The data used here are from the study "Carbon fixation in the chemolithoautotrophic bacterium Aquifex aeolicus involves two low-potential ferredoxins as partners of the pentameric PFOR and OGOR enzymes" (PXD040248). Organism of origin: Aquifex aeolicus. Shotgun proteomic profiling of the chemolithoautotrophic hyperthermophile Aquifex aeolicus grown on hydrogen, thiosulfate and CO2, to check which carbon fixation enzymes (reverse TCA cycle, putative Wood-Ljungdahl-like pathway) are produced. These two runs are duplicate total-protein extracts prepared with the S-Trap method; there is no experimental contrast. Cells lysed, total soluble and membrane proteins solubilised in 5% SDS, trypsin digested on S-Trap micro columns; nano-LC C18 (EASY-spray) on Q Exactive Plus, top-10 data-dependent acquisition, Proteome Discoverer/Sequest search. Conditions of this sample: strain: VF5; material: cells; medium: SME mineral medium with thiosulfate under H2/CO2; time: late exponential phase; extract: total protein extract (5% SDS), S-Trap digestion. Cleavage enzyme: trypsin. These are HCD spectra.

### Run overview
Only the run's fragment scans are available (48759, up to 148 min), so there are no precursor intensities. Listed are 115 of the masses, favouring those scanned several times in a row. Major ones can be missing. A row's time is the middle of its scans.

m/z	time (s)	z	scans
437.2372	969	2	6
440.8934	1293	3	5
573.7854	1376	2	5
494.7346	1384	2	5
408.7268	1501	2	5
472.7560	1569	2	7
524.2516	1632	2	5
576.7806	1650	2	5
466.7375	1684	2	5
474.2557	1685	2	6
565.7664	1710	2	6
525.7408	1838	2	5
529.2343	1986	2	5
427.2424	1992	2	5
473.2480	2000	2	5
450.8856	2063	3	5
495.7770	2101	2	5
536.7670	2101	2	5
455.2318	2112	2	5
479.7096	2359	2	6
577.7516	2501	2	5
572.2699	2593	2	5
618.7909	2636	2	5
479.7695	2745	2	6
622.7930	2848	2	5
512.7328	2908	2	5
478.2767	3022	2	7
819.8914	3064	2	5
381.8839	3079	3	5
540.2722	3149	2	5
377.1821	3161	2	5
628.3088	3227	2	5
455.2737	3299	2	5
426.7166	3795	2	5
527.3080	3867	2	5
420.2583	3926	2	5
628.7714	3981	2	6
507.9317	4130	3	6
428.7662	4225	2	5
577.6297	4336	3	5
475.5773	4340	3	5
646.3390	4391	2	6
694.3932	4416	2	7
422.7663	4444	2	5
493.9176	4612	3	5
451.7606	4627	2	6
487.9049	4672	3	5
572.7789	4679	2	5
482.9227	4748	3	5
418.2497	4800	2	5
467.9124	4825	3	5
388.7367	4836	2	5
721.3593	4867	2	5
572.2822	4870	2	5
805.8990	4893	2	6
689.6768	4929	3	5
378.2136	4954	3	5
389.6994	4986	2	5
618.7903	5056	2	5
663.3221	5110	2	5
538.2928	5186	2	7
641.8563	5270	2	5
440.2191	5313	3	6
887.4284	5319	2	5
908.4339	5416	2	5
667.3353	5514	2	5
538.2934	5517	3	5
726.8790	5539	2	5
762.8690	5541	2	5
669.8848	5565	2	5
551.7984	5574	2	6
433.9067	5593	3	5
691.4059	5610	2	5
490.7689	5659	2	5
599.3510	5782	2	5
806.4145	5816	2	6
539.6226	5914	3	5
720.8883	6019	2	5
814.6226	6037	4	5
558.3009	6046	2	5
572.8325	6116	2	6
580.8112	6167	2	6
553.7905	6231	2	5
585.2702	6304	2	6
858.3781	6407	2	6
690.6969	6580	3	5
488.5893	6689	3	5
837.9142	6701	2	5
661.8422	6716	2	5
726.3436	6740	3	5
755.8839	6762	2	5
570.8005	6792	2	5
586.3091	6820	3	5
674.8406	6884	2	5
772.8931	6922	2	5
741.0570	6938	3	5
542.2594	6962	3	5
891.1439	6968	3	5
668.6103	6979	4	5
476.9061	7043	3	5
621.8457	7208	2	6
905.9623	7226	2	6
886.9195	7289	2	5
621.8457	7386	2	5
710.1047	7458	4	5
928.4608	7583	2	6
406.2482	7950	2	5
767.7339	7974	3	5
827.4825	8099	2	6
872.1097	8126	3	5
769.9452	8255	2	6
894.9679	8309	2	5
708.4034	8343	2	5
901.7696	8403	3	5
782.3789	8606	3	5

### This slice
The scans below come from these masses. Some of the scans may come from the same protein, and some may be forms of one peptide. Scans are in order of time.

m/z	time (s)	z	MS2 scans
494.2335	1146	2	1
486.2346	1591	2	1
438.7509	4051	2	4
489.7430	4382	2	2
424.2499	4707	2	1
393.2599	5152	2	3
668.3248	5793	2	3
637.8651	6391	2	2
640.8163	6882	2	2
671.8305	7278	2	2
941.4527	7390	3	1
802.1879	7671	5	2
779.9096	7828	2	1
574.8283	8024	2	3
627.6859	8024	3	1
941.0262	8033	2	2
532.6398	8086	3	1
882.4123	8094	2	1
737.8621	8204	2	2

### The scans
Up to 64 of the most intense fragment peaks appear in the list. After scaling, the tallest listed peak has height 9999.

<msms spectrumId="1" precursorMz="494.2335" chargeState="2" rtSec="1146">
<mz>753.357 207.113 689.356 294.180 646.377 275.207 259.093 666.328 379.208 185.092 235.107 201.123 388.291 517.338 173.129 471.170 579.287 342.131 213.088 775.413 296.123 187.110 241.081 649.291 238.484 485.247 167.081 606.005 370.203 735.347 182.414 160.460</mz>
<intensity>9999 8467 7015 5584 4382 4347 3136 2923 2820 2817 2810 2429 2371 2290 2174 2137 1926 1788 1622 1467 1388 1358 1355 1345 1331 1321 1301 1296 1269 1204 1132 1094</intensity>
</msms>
Assignment: AYSSGTM[Oxidation]VR
Conf.: 90%
Other possibilities: none
Protein: Hydrogenase large subunit (mbhL2, O67092)
Identified fragments: y5+ = 579.287, y6+ = 666.328, y7+ = 753.357, b2+ = 235.107, y6-NH3+ = 649.291, y7-CH4SO+ = 689.356, y7-H2O+ = 735.347, a2+ = 207.113

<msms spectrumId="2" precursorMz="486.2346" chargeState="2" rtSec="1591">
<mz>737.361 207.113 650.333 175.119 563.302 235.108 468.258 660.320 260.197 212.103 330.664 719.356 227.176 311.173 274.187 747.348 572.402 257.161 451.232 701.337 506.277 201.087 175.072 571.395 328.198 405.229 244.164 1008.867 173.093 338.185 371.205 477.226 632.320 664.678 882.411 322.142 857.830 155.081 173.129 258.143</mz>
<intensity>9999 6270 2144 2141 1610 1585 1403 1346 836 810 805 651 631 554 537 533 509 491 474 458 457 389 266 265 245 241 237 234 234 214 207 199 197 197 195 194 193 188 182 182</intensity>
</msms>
Relative to scan 1, the neutral mass is about 16.00 Da lighter. Shared peaks include scan 1's b2+. Moved by the same mass: that scan's y5+ to 563.302, y6+ to 650.333, y7+ to 737.361.
Assignment: AYSSGTMVR
Conf.: 99%
Other possibilities: none
Protein: Hydrogenase large subunit (mbhL2, O67092)
Identified fragments: y1+ = 175.119, y2+ = 274.187, y3+ = 405.229, y4+ = 506.277, y5+ = 563.302, y6+ = 650.333, y7+ = 737.361, b2+ = 235.108, b3+ = 322.142, y2-NH3+ = 257.161, y6-H2O+ = 632.320, y7-H2O+ = 719.356, y8-H2O+ = 882.411, a2+ = 207.113, p-H2O++ = 477.226, int SS = 175.072

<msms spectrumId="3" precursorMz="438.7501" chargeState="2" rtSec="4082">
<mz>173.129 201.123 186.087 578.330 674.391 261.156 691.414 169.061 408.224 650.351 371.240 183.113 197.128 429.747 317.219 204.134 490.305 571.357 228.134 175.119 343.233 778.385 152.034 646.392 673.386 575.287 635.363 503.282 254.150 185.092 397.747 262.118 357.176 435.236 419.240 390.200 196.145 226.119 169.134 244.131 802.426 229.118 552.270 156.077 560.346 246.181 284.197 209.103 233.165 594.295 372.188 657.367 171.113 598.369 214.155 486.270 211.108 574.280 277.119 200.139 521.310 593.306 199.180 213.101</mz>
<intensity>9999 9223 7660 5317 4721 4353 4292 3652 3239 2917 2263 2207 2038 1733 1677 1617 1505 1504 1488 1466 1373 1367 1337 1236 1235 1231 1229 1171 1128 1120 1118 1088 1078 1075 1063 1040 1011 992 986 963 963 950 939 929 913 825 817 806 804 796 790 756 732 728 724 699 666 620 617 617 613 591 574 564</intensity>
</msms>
Assignment: GQLGIFNK
Conf.: 99%
Other possibilities: none
Protein: Hydrogenase large subunit (mbhL2, O67092)
Identified fragments: y2+ = 261.156, y3+ = 408.224, y4+ = 521.310, y5+ = 578.330, y6+ = 691.414, b2+ = 186.087, y2-NH3+ = 244.131, y6-NH3+ = 674.391, b2-NH3+ = 169.061, p-H2O++ = 429.747, int LGI = 284.197

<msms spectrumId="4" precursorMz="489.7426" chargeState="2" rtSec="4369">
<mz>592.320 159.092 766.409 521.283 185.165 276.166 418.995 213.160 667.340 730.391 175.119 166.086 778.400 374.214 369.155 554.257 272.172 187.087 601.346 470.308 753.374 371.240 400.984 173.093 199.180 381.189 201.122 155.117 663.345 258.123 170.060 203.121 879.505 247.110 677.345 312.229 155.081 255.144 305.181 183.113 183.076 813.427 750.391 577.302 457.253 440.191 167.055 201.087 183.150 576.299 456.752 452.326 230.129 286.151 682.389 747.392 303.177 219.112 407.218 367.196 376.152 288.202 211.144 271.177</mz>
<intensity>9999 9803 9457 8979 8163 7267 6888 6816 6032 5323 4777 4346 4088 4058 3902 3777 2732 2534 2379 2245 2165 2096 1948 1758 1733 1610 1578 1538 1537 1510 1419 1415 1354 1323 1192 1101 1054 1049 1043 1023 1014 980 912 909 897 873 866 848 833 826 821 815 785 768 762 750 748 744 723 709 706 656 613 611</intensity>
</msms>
Assignment: EAWAFAQR
Conf.: 99%
Other possibilities: none
Protein: Hydrogenase large subunit (mbhL2, O67092)
Identified fragments: y1+ = 175.119, y2+ = 303.177, y3+ = 374.214, y4+ = 521.283, y5+ = 592.320, y6+ = 778.400, b2+ = 201.087, y2-NH3+ = 286.151, y6-NH3++ = 381.189, b2-H2O+ = 183.076, b3-H2O+ = 369.155, b4-H2O+ = 440.191, a2+ = 173.093, imm. W = 159.092
Further peaks fit a co-eluting peptide: VM[Oxidation]EMVVPR [z=2] - b2+ = 247.110, y2+ = 272.172, y3+ = 371.240, b3+ = 376.152, y4+ = 470.308, y5+ = 601.346, y6+ = 730.391

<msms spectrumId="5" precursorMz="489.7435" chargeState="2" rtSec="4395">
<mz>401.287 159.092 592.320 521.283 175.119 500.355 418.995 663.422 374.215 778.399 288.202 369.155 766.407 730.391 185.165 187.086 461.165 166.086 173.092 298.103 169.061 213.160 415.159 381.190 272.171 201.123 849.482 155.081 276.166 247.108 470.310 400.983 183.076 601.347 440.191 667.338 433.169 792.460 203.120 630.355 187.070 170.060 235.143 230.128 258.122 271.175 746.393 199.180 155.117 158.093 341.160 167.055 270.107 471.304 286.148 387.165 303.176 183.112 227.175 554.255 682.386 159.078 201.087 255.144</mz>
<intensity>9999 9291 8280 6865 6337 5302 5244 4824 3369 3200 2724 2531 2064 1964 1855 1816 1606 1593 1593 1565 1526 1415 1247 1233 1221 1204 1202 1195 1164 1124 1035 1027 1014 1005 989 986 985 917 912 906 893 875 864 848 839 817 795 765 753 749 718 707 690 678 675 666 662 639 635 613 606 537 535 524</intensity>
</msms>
The same precursor as scan 4 and at about the same time. The peaks in common include scan 4's b2+, y1+, y2+, y3+, y4+, y5+ and y6+.
Assignment: EAWAFAQR
Conf.: 99%
Other possibilities: none
Protein: Hydrogenase large subunit (mbhL2, O67092)
Identified fragments: y1+ = 175.119, y2+ = 303.176, y3+ = 374.215, y4+ = 521.283, y5+ = 592.320, y6+ = 778.399, b2+ = 201.087, b3+ = 387.165, y1-NH3+ = 158.093, y2-NH3+ = 286.148, y6-NH3++ = 381.190, b2-H2O+ = 183.076, b3-H2O+ = 369.155, b4-H2O+ = 440.191, a2+ = 173.092, imm. W = 159.092
Further peaks fit a co-eluting peptide: EGEYVLIR [z=2] - b2+ = 187.070, y2+ = 288.202, y3+ = 401.287, y4+ = 500.355, y5+ = 663.422, y6+ = 792.460, y7+ = 849.482

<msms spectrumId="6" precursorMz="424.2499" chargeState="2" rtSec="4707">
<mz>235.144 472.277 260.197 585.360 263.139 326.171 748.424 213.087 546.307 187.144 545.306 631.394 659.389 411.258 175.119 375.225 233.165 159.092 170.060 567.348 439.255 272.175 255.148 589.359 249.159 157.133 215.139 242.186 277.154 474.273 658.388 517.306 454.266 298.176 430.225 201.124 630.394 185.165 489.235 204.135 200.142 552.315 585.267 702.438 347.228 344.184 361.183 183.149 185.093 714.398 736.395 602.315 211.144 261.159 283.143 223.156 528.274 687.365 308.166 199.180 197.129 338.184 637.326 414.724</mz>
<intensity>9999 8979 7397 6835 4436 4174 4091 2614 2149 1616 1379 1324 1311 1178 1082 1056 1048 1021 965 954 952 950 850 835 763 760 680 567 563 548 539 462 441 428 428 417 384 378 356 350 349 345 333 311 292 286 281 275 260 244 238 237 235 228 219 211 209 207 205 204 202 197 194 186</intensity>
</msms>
Assignment: VYLPDIK
Conf.: 99%
Other possibilities: none
Protein: Hydrogenase large subunit (mbhL2, O67092)
Identified fragments: y2+ = 260.197, y3+ = 375.225, y4+ = 472.277, y5+ = 585.360, y6+ = 748.424, b2+ = 263.139, y2-H2O+ = 242.186, y4-H2O+ = 454.266, y5-H2O+ = 567.348, a2+ = 235.144, int LP-CO = 183.149, int PD-CO = 185.093, int LP = 211.144, int PD = 213.087, int YL-CO = 249.159, int YL = 277.154, int LPD = 326.171, int LPDI = 439.255, int YLPD = 489.235

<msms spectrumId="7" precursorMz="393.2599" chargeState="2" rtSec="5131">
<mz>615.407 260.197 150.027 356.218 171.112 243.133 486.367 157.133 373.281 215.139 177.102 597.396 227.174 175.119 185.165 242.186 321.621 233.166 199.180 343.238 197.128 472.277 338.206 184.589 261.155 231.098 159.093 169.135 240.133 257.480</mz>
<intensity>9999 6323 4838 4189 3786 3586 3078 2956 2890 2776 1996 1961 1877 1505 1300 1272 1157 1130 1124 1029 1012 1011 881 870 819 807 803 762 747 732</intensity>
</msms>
Assignment: GIEIILK
Conf.: 99%
Other possibilities: none
Protein: Hydrogenase large subunit (mbhL2, O67092)
Identified fragments: y2+ = 260.197, y3+ = 373.281, y4+ = 486.367, y5+ = 615.407, b2+ = 171.112, y2-H2O+ = 242.186, y5-H2O+ = 597.396, int II-CO = 199.180, int IE-CO = 215.139, int II = 227.174, int IE = 243.133, int IEI-H2O = 338.206, int IEI = 356.218

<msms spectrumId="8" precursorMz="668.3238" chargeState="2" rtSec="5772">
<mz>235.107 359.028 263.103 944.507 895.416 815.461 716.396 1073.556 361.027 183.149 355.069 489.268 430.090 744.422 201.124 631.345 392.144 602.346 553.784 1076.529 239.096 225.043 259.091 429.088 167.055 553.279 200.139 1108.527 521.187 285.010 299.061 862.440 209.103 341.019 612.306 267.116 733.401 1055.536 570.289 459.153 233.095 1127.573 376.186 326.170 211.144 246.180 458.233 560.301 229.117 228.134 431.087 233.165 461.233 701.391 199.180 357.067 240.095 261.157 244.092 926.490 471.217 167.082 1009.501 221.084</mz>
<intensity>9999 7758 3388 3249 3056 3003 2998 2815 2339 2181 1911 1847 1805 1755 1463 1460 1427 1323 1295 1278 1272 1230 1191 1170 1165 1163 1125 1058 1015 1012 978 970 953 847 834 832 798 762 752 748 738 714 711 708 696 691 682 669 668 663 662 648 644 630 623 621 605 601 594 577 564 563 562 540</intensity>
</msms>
Assignment: DFEEVNINEVK
Conf.: 99%
Other possibilities: none
Protein: Hydrogenase large subunit (mbhL2, O67092)
Identified fragments: y2+ = 246.180, y4+ = 489.268, y5+ = 602.346, y6+ = 716.396, y7+ = 815.461, y8+ = 944.507, y9+ = 1073.556, b2+ = 263.103, b3+ = 392.144, b4+ = 521.187, y8-H2O+ = 926.490, y9-H2O+ = 1055.536, a2+ = 235.107, int NINE = 471.217

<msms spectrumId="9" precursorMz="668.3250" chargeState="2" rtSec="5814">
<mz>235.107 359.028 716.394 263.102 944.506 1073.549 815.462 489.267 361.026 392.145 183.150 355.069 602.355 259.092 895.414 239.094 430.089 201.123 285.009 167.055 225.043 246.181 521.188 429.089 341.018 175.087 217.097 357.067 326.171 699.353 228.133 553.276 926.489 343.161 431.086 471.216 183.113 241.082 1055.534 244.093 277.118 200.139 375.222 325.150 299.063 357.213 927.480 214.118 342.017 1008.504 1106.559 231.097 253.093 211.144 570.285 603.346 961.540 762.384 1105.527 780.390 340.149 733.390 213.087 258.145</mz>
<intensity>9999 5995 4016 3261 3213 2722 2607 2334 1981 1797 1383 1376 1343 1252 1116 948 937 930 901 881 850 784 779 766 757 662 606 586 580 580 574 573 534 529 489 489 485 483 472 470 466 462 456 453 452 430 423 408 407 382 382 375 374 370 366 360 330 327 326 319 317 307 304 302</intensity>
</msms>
Same precursor as scan 8. The peaks in common include scan 8's b4+, y2+, y4+, y5+, y6+, y7+, y8+ and y9+.
Assignment: DFEEVNINEVK
Conf.: 99%
Other possibilities: none
Protein: Hydrogenase large subunit (mbhL2, O67092)
Identified fragments: y2+ = 246.181, y3+ = 375.222, y4+ = 489.267, y5+ = 602.355, y6+ = 716.394, y7+ = 815.462, y8+ = 944.506, y9+ = 1073.549, b2+ = 263.102, b3+ = 392.145, b4+ = 521.188, y3-H2O+ = 357.213, y8-H2O+ = 926.489, y8-NH3+ = 927.480, y9-H2O+ = 1055.534, a2+ = 235.107, int NI-CO = 200.139, int VN = 214.118, int NI = 228.133, int EE-CO = 231.097, int EE-H2O = 241.082, int NE = 244.093, int EE = 259.092, int FE = 277.118, int EVN-H2O = 325.150, int EVN = 343.161

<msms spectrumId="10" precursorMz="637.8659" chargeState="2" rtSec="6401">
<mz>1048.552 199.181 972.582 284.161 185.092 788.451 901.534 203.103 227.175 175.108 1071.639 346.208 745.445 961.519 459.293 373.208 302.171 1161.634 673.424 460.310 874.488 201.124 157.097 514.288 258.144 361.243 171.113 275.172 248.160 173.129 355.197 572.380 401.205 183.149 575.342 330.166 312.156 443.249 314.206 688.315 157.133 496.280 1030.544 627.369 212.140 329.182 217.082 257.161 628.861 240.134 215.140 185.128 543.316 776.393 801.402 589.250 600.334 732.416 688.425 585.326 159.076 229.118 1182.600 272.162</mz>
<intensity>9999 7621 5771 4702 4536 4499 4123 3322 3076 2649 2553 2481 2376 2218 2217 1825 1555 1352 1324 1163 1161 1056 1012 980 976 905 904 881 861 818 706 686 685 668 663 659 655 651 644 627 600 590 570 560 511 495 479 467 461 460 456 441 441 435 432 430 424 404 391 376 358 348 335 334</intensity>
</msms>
Assignment: ILSSEGLDVLTK
Conf.: 99%
Other possibilities: none
Protein: Uncharacterized protein aq_805 (aq_805, O66989)
Identified fragments: y2+ = 248.160, y3+ = 361.243, y4+ = 460.310, y5+ = 575.342, y6+ = 688.425, y7+ = 745.445, y8+ = 874.488, y9+ = 961.519, y10+ = 1048.552, y11+ = 1161.634, b2+ = 227.175, b3+ = 314.206, y10-H2O+ = 1030.544, a2+ = 199.181, p-H2O++ = 628.861
Further peaks fit a co-eluting peptide: TTVAIDTILAQK [z=2] - b2+ = 203.103, y2+ = 275.172, b3+ = 302.171, y3+ = 346.208, b4+ = 373.208, y4+ = 459.293, y5+ = 572.380, y6+ = 673.424, y7+ = 788.451, y8+ = 901.534, y10+ = 1071.639

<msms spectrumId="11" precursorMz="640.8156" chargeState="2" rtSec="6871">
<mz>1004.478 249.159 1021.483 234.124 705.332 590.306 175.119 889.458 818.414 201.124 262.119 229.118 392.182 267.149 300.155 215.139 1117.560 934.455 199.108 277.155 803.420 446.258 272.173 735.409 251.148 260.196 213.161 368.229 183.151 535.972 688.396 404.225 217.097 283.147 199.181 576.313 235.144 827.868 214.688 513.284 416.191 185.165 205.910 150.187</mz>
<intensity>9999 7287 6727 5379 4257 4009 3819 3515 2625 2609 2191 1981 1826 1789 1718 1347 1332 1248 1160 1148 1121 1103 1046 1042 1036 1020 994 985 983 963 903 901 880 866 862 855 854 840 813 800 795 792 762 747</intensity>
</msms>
Assignment: YLDALDWQTR
Conf.: 99%
Other possibilities: none
Protein: Hydrogenase large subunit (mbhL2, O67092)
Identified fragments: y1+ = 175.119, y3+ = 404.225, y4+ = 590.306, y5+ = 705.332, y6+ = 818.414, y7+ = 889.458, y8+ = 1004.478, y9+ = 1117.560, b2+ = 277.155, b3+ = 392.182, a2+ = 249.159, int LD-CO = 201.124, int LD = 229.118, int LDA = 300.155, int WQT = 416.191

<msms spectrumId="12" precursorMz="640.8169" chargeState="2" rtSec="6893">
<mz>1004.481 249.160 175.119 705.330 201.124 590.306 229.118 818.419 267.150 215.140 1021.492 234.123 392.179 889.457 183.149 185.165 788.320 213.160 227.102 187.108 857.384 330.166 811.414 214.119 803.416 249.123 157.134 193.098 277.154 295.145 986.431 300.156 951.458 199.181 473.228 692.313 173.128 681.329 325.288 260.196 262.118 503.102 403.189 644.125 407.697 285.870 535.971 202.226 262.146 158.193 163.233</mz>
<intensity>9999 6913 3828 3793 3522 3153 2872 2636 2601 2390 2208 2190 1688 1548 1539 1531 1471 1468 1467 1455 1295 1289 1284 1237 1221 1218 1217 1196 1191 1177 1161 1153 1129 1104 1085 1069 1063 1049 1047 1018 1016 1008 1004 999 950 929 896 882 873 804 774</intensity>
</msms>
The same precursor as scan 11 and at about the same time. Recurring here: scan 11's b2+, b3+, y1+, y4+, y5+, y6+, y7+ and y8+.
Assignment: YLDALDWQTR
Conf.: 99%
Other possibilities: none
Protein: Hydrogenase large subunit (mbhL2, O67092)
Identified fragments: y1+ = 175.119, y4+ = 590.306, y5+ = 705.330, y6+ = 818.419, y7+ = 889.457, y8+ = 1004.481, b2+ = 277.154, b3+ = 392.179, a2+ = 249.160, int LDA = 300.156

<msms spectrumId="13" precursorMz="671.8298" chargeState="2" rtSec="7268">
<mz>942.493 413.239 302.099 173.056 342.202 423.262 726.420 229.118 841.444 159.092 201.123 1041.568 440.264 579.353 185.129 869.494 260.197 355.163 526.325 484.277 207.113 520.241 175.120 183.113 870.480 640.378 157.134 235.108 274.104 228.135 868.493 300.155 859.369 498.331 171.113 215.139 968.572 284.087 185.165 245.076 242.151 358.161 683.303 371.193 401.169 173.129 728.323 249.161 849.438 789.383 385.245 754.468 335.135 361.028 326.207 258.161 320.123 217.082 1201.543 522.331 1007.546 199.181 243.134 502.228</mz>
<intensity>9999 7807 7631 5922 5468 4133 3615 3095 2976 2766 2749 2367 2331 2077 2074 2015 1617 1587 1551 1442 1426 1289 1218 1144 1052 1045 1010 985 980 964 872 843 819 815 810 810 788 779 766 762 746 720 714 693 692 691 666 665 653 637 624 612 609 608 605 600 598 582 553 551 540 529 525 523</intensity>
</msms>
Assignment: GDEVTDFGVYLK
Conf.: 99%
Other possibilities: none
Protein: Uncharacterized protein aq_805 (aq_805, O66989)
Identified fragments: y2+ = 260.197, y3+ = 423.262, y4+ = 522.331, y5+ = 579.353, y6+ = 726.420, y7+ = 841.444, y8+ = 942.493, y9+ = 1041.568, b2+ = 173.056, b3+ = 302.099, b4+ = 401.169, b3-H2O+ = 284.087, a3+ = 274.104, int VT-CO = 173.129, int VT-H2O = 183.113, int VT = 201.123, int TD = 217.082, int EV = 229.118, int DE = 245.076, int DFG = 320.123

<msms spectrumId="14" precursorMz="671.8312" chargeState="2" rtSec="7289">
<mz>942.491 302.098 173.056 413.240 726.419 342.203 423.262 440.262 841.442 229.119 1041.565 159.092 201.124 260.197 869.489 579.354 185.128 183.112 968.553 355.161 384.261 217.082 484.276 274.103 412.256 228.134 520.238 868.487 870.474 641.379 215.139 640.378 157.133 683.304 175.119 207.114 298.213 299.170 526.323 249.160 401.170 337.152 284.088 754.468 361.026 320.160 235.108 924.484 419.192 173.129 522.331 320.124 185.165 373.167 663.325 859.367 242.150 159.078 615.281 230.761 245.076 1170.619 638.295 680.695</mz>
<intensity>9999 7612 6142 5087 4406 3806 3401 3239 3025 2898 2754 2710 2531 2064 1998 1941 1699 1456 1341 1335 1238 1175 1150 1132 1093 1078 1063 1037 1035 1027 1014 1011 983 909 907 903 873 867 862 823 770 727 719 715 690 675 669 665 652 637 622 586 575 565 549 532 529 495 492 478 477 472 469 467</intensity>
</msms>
The same precursor as scan 13 and at about the same time. The peaks in common include that scan's y2+, y3+, y4+, y5+, y6+, y7+, y8+ and y9+.
Assignment: GDEVTDFGVYLK
Conf.: 99%
Other possibilities: none
Protein: Uncharacterized protein aq_805 (aq_805, O66989)
Identified fragments: y2+ = 260.197, y3+ = 423.262, y4+ = 522.331, y5+ = 579.354, y6+ = 726.419, y7+ = 841.442, y8+ = 942.491, y9+ = 1041.565, y10+ = 1170.619, b2+ = 173.056, b3+ = 302.098, b4+ = 401.170, y8-H2O+ = 924.484, b3-H2O+ = 284.088, a3+ = 274.103, p-NH3++ = 663.325, int VT-CO = 173.129, int VT-H2O = 183.112, int VT = 201.124, int TD = 217.082, int EV = 229.119, int DE = 245.076, int DFG = 320.124, int GVY = 320.160, int DFGV = 419.192

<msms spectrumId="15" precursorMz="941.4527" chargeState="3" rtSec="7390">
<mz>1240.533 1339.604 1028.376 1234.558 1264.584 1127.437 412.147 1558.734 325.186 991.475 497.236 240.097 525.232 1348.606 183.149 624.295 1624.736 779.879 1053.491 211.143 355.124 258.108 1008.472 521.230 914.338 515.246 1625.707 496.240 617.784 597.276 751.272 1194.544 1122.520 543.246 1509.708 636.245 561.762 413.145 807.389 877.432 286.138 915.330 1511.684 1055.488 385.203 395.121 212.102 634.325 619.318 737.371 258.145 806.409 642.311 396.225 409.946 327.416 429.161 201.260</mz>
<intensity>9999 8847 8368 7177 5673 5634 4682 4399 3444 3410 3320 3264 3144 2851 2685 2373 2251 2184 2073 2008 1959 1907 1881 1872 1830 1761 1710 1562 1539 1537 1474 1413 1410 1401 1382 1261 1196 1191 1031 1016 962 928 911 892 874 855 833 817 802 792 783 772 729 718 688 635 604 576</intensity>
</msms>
Assignment: NPHPNFAVGGMAAPINPESDTAINMEK
Conf.: 90%
Other possibilities: none
Protein: Hydrogenase large subunit (mbhL2, O67092)
Identified fragments: y4+ = 521.230, y5+ = 634.325, y7+ = 806.409, y9+ = 1008.472, y11+ = 1234.558, y11++ = 617.784, y12+ = 1348.606, y14+ = 1558.734, y14++ = 779.879, b2+ = 212.102, b8+ = 877.432, b10+ = 991.475, b10++ = 496.240, b11+ = 1122.520, b11++ = 561.762, b12++ = 597.276, b13+ = 1264.584, y2-H2O+ = 258.145, b13-NH3++ = 624.295, int PIN = 325.186, int APIN = 396.225, int PESD = 429.161

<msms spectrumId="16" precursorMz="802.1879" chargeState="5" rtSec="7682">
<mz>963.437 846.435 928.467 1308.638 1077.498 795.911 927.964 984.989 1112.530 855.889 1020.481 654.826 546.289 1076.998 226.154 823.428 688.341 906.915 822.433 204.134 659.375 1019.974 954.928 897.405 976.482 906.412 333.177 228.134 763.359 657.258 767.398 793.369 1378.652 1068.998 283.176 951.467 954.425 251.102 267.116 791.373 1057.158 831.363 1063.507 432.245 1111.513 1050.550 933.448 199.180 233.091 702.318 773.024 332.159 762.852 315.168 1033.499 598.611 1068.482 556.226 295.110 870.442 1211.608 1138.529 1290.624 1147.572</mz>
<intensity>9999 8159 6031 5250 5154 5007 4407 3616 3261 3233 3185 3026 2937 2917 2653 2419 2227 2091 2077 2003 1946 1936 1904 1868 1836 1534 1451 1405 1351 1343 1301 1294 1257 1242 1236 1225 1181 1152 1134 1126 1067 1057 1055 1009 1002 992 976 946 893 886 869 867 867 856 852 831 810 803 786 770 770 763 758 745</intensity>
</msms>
Assignment: YSVGDDKPLHPWEGETNLNYTGPKPPYEYLNVEGK
Conf.: 99%
Other possibilities: none
Protein: Hydrogenase large subunit (mbhL2, O67092)
Identified fragments: y2+ = 204.134, y3+ = 333.177, y4+ = 432.245, y5+ = 546.289, y6+ = 659.375, y7+ = 822.433, y8+ = 951.467, y11+ = 1308.638, y11++ = 654.826, y13++ = 767.398, y14++ = 795.911, y15++ = 846.435, y16++ = 927.964, y17++ = 984.989, y24+++ = 933.448, b2+ = 251.102, b10+ = 1112.530, b13++ = 762.852, b14++ = 791.373, b15++ = 855.889, b16++ = 906.412, b17++ = 963.437, b18++ = 1019.974, b19++ = 1076.998, y3-H2O+ = 315.168, y11-H2O+ = 1290.624, y17-NH3++ = 976.482, b2-H2O+ = 233.091, b3-H2O+ = 332.159, b12-NH3+ = 1378.652, b16-H2O++ = 897.405, b17-H2O++ = 954.425, b17-NH3++ = 954.928, b19-NH3++ = 1068.482, int KP = 226.154, int NL = 228.134, int GPK = 283.176, b13++ isotope = 763.359, b16++ isotope = 906.915, y16++ isotope = 928.467, b18++ isotope = 1020.481, b19++ isotope = 1077.498

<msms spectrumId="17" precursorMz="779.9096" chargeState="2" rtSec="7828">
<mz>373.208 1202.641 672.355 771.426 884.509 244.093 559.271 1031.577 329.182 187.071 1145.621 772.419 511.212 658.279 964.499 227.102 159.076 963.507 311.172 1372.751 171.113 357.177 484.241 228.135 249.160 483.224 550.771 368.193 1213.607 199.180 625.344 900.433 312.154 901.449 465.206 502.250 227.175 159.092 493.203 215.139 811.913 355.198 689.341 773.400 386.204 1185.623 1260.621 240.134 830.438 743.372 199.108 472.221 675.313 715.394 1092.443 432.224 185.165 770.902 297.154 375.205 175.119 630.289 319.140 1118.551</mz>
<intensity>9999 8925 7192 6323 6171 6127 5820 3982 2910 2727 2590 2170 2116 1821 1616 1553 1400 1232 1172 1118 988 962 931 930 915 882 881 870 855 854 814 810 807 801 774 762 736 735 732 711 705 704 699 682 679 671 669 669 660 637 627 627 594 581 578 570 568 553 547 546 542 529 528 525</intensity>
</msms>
Assignment: GEGLGNFLVLGEPEK
Conf.: 99%
Other possibilities: none
Protein: Hydrogenase large subunit (mbhL2, O67092)
Identified fragments: y3+ = 373.208, y4+ = 502.250, y5+ = 559.271, y6+ = 672.355, y7+ = 771.426, y8+ = 884.509, y9+ = 1031.577, y10+ = 1145.621, y11+ = 1202.641, y13+ = 1372.751, b2+ = 187.071, b3+ = 244.093, b4+ = 357.177, b7+ = 675.313, y3-H2O+ = 355.198, y4-H2O+ = 484.241, y11-NH3+ = 1185.623, b6-NH3+ = 511.212, b7-NH3+ = 658.279, a2+ = 159.076, a4+ = 329.182, p-H2O++ = 770.902, int GL = 171.113, int EP-CO = 199.108, int EP = 227.102, int GLG = 228.135, int GNF = 319.140, int NFL = 375.205, int LGNF = 432.224

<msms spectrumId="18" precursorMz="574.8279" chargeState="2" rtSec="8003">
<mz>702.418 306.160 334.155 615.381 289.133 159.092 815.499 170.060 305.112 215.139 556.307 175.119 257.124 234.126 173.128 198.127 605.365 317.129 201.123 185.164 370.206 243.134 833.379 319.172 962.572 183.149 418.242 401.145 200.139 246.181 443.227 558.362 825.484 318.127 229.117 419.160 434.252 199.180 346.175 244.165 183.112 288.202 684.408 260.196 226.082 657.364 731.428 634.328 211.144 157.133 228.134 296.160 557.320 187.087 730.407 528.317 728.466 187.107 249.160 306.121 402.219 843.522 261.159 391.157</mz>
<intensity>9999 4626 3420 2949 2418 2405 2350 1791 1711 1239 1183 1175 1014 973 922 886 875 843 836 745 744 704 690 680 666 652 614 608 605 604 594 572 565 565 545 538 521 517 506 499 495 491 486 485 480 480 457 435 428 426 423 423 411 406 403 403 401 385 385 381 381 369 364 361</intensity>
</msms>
Assignment: WFIPPTFIK
Conf.: 99%
Other possibilities: none
Protein: Hydrogenase large subunit (mbhL2, O67092)
Identified fragments: y2+ = 260.196, y5+ = 605.365, y6+ = 702.418, y7+ = 815.499, y8+ = 962.572, b2+ = 334.155, y6-H2O+ = 684.408, a2+ = 306.160, int PPT = 296.160, int PTF = 346.175, int PPTF = 443.227, imm. W = 159.092

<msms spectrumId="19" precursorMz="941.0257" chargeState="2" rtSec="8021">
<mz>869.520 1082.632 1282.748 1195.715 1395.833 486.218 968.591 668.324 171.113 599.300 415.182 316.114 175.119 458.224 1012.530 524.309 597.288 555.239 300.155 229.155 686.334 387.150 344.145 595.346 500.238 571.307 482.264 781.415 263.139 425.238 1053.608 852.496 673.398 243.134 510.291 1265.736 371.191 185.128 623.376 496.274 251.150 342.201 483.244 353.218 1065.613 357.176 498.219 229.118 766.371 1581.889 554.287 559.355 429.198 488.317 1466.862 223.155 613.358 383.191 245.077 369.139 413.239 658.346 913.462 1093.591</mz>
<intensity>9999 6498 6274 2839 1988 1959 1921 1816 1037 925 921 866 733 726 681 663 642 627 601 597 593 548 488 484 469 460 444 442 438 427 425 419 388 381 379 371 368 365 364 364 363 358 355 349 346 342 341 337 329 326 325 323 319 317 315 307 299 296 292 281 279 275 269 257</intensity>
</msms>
Assignment: AVEDALSINVPVNASLLR
Conf.: 99%
Other possibilities: none
Protein: Hydrogenase large subunit (mbhL2, O67092)
Identified fragments: y1+ = 175.119, y4+ = 488.317, y5+ = 559.355, y6+ = 673.398, y8+ = 869.520, y9+ = 968.591, y10+ = 1082.632, y11+ = 1195.715, y12+ = 1282.748, y13+ = 1395.833, y14+ = 1466.862, y15+ = 1581.889, b2+ = 171.113, b3+ = 300.155, b4+ = 415.182, b5+ = 486.218, b6+ = 599.300, b7+ = 686.334, b9+ = 913.462, b10+ = 1012.530, y8-NH3+ = 852.496, y10-NH3+ = 1065.613, b7-H2O+ = 668.324, b8-H2O+ = 781.415, a5+ = 458.224, a6+ = 571.307, int AL = 185.128, int VE = 229.118, int ED = 245.077, int EDA = 316.114, int VED = 344.145, int EDAL = 429.198

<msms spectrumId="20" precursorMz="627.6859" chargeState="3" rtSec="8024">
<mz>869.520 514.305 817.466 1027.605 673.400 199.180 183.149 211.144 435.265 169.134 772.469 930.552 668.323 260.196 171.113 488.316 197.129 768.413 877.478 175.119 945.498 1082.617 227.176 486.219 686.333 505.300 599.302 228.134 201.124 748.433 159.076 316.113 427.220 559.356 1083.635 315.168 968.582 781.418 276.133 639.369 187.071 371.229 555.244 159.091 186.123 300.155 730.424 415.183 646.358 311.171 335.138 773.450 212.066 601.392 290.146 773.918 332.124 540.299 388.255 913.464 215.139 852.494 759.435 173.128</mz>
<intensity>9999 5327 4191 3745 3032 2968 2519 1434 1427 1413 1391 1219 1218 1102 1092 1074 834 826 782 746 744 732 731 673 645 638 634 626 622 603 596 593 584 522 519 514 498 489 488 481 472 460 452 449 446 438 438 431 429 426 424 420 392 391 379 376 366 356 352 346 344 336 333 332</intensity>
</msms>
Same neutral mass as scan 19, in a different charge state and at about the same time. Recurring here: that scan's b7+, b9+, y1+, y4+, y5+, y6+, y8+ and y9+.
Assignment: AVEDALSINVPVNASLLR
Conf.: 99%
Other possibilities: none
Protein: Hydrogenase large subunit (mbhL2, O67092)
Identified fragments: y1+ = 175.119, y4+ = 488.316, y5+ = 559.356, y6+ = 673.400, y7+ = 772.469, y8+ = 869.520, y8++ = 435.265, y9+ = 968.582, b2+ = 171.113, b3+ = 300.155, b4+ = 415.183, b5+ = 486.219, b6+ = 599.302, b7+ = 686.333, b9+ = 913.464, y8-NH3+ = 852.494, b7-H2O+ = 668.323, b8-H2O+ = 781.418, int NVP = 311.171, int SIN = 315.168, int EDA = 316.113
Further peaks fit a co-eluting peptide: LIPLSELVEIK [z=2] - b2+ = 227.176, y2+ = 260.196, y5+ = 601.392, y7+ = 817.466, y8+ = 930.552, y9+ = 1027.605

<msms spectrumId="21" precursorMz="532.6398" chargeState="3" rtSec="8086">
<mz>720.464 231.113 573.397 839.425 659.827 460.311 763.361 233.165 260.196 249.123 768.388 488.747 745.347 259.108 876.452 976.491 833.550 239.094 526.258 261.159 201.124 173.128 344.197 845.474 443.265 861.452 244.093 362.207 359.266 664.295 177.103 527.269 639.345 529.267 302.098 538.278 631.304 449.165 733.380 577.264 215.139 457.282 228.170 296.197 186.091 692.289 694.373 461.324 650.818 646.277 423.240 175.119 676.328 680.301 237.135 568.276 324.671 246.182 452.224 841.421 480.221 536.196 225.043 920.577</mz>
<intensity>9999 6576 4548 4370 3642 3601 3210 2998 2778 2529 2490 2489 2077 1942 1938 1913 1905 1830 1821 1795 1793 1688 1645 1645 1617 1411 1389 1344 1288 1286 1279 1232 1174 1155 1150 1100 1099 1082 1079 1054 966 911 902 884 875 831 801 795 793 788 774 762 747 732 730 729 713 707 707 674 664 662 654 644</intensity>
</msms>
Assignment: VKN[Deamidated]GEFSIFLTVIK
Conf.: 95%
Other possibilities: none
Protein: Uncharacterized protein aq_805 (aq_805, O66989)
Identified fragments: y2+ = 260.196, y3+ = 359.266, y4+ = 460.311, y5+ = 573.397, y6+ = 720.464, y7+ = 833.550, y8+ = 920.577, b2+ = 228.170, b5+ = 529.267, b6+ = 676.328, b7+ = 763.361, b8+ = 876.452, b7-H2O+ = 745.347, int N[Deamidated]GE = 302.098, int FLT-H2O = 344.197, int FLT = 362.207, int N[Deamidated]GEF = 449.165

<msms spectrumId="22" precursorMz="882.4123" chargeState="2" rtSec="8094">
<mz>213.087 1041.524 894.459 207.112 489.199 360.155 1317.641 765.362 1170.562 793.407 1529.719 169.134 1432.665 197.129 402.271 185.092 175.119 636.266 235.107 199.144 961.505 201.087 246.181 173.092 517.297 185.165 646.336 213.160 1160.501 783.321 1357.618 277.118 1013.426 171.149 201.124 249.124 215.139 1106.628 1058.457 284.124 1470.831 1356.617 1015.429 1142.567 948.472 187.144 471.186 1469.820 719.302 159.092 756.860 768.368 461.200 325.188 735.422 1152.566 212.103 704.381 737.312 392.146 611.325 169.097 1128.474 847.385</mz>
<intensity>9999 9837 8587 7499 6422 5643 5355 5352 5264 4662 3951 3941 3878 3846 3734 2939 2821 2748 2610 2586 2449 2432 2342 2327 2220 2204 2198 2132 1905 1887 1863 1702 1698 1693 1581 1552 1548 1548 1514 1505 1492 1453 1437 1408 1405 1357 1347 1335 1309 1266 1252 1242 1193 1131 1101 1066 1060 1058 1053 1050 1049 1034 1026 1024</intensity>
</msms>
Assignment: AYPDFEFTFEDGVVK
Conf.: 99%
Other possibilities: none
Protein: Uncharacterized protein aq_805 (aq_805, O66989)
Identified fragments: y2+ = 246.181, y4+ = 402.271, y5+ = 517.297, y6+ = 646.336, y7+ = 793.407, y8+ = 894.459, y9+ = 1041.524, y10+ = 1170.562, y11+ = 1317.641, y12+ = 1432.665, y13+ = 1529.719, y13++ = 765.362, b2+ = 235.107, y10-H2O+ = 1152.566, a2+ = 207.112, int VV-CO = 171.149, int PD-CO = 185.092, int VV = 199.144, int PD = 213.087, int FT = 249.124, int FE = 277.118, int PDF = 360.155, int DFE = 392.146, int PDFE = 489.199, int PDFEF = 636.266, int PDFEFT = 737.312

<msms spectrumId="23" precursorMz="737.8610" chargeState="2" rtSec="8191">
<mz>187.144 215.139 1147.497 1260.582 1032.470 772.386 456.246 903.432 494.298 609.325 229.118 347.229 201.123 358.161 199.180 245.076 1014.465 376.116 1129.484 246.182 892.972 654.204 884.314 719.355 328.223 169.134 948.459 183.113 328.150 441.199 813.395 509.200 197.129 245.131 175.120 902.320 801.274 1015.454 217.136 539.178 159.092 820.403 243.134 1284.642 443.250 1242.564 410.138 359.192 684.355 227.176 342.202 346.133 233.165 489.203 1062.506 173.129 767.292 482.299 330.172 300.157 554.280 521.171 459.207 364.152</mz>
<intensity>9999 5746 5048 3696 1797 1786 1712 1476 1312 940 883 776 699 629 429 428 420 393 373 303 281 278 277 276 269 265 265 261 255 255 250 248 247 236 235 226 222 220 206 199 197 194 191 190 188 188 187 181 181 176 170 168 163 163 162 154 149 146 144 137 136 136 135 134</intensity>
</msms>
Assignment: TLIDEMYDFTVK
Conf.: 99%
Other possibilities: none
Protein: Hydrogenase large subunit (mbhL2, O67092)
Identified fragments: y2+ = 246.182, y3+ = 347.229, y4+ = 494.298, y5+ = 609.325, y6+ = 772.386, y7+ = 903.432, y8+ = 1032.470, y9+ = 1147.497, y10+ = 1260.582, b2+ = 215.139, b3+ = 328.223, b4+ = 443.250, y8-H2O+ = 1014.465, y8-NH3+ = 1015.454, y9-H2O+ = 1129.484, y10-H2O+ = 1242.564, b2-H2O+ = 197.129, b5-H2O+ = 554.280, a2+ = 187.144, int TV-CO = 173.129, int TV-H2O = 183.113, int LI-CO = 199.180, int TV = 201.123, int LI = 227.176, int ID = 229.118, int DE = 245.076, int LID = 342.202, int IDE = 358.161, int DFT = 364.152, int DEM = 376.116, int MYD = 410.138, int IDEM = 489.203, int DEMY = 539.178

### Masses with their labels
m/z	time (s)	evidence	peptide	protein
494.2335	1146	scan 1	AYSSGTM[Oxidation]VR	mbhL2
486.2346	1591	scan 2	AYSSGTMVR	mbhL2
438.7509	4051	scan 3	GQLGIFNK	mbhL2
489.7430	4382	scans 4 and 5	EAWAFAQR	mbhL2
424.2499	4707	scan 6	VYLPDIK	mbhL2
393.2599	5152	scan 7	GIEIILK	mbhL2
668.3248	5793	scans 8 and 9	DFEEVNINEVK	mbhL2
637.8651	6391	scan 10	ILSSEGLDVLTK	aq_805
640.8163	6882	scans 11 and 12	YLDALDWQTR	mbhL2
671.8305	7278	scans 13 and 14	GDEVTDFGVYLK	aq_805
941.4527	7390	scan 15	NPHPNFAVGGMAAPINPESDTAINMEK	mbhL2
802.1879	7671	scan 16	YSVGDDKPLHPWEGETNLNYTGPKPPYEYLNVEGK	mbhL2
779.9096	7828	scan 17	GEGLGNFLVLGEPEK	mbhL2
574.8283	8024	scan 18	WFIPPTFIK	mbhL2
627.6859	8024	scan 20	AVEDALSINVPVNASLLR	mbhL2
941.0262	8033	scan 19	AVEDALSINVPVNASLLR	mbhL2
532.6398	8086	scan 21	VKN[Deamidated]GEFSIFLTVIK	aq_805
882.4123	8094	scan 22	AYPDFEFTFEDGVVK	aq_805
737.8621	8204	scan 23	TLIDEMYDFTVK	mbhL2

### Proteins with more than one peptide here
- Scans 1, 2, 3, 4, 5, 6, 7, 8, 9, 11, 12, 15, 16, 17, 18, 19, 20 and 23: 13 peptides of Hydrogenase large subunit (mbhL2, O67092). These scans cover residues 30-45, 51-58, 74-91, 161-168, 190-199, 211-237, 243-261, 274-288, 296-304, 310-320 and 330-364 of its 564 residues.
- Scans 10, 13, 14, 21 and 22: 4 peptides of Uncharacterized protein aq_805 (aq_805, O66989). These scans cover residues 31-45, 76-99 and 142-155 of its 155 residues.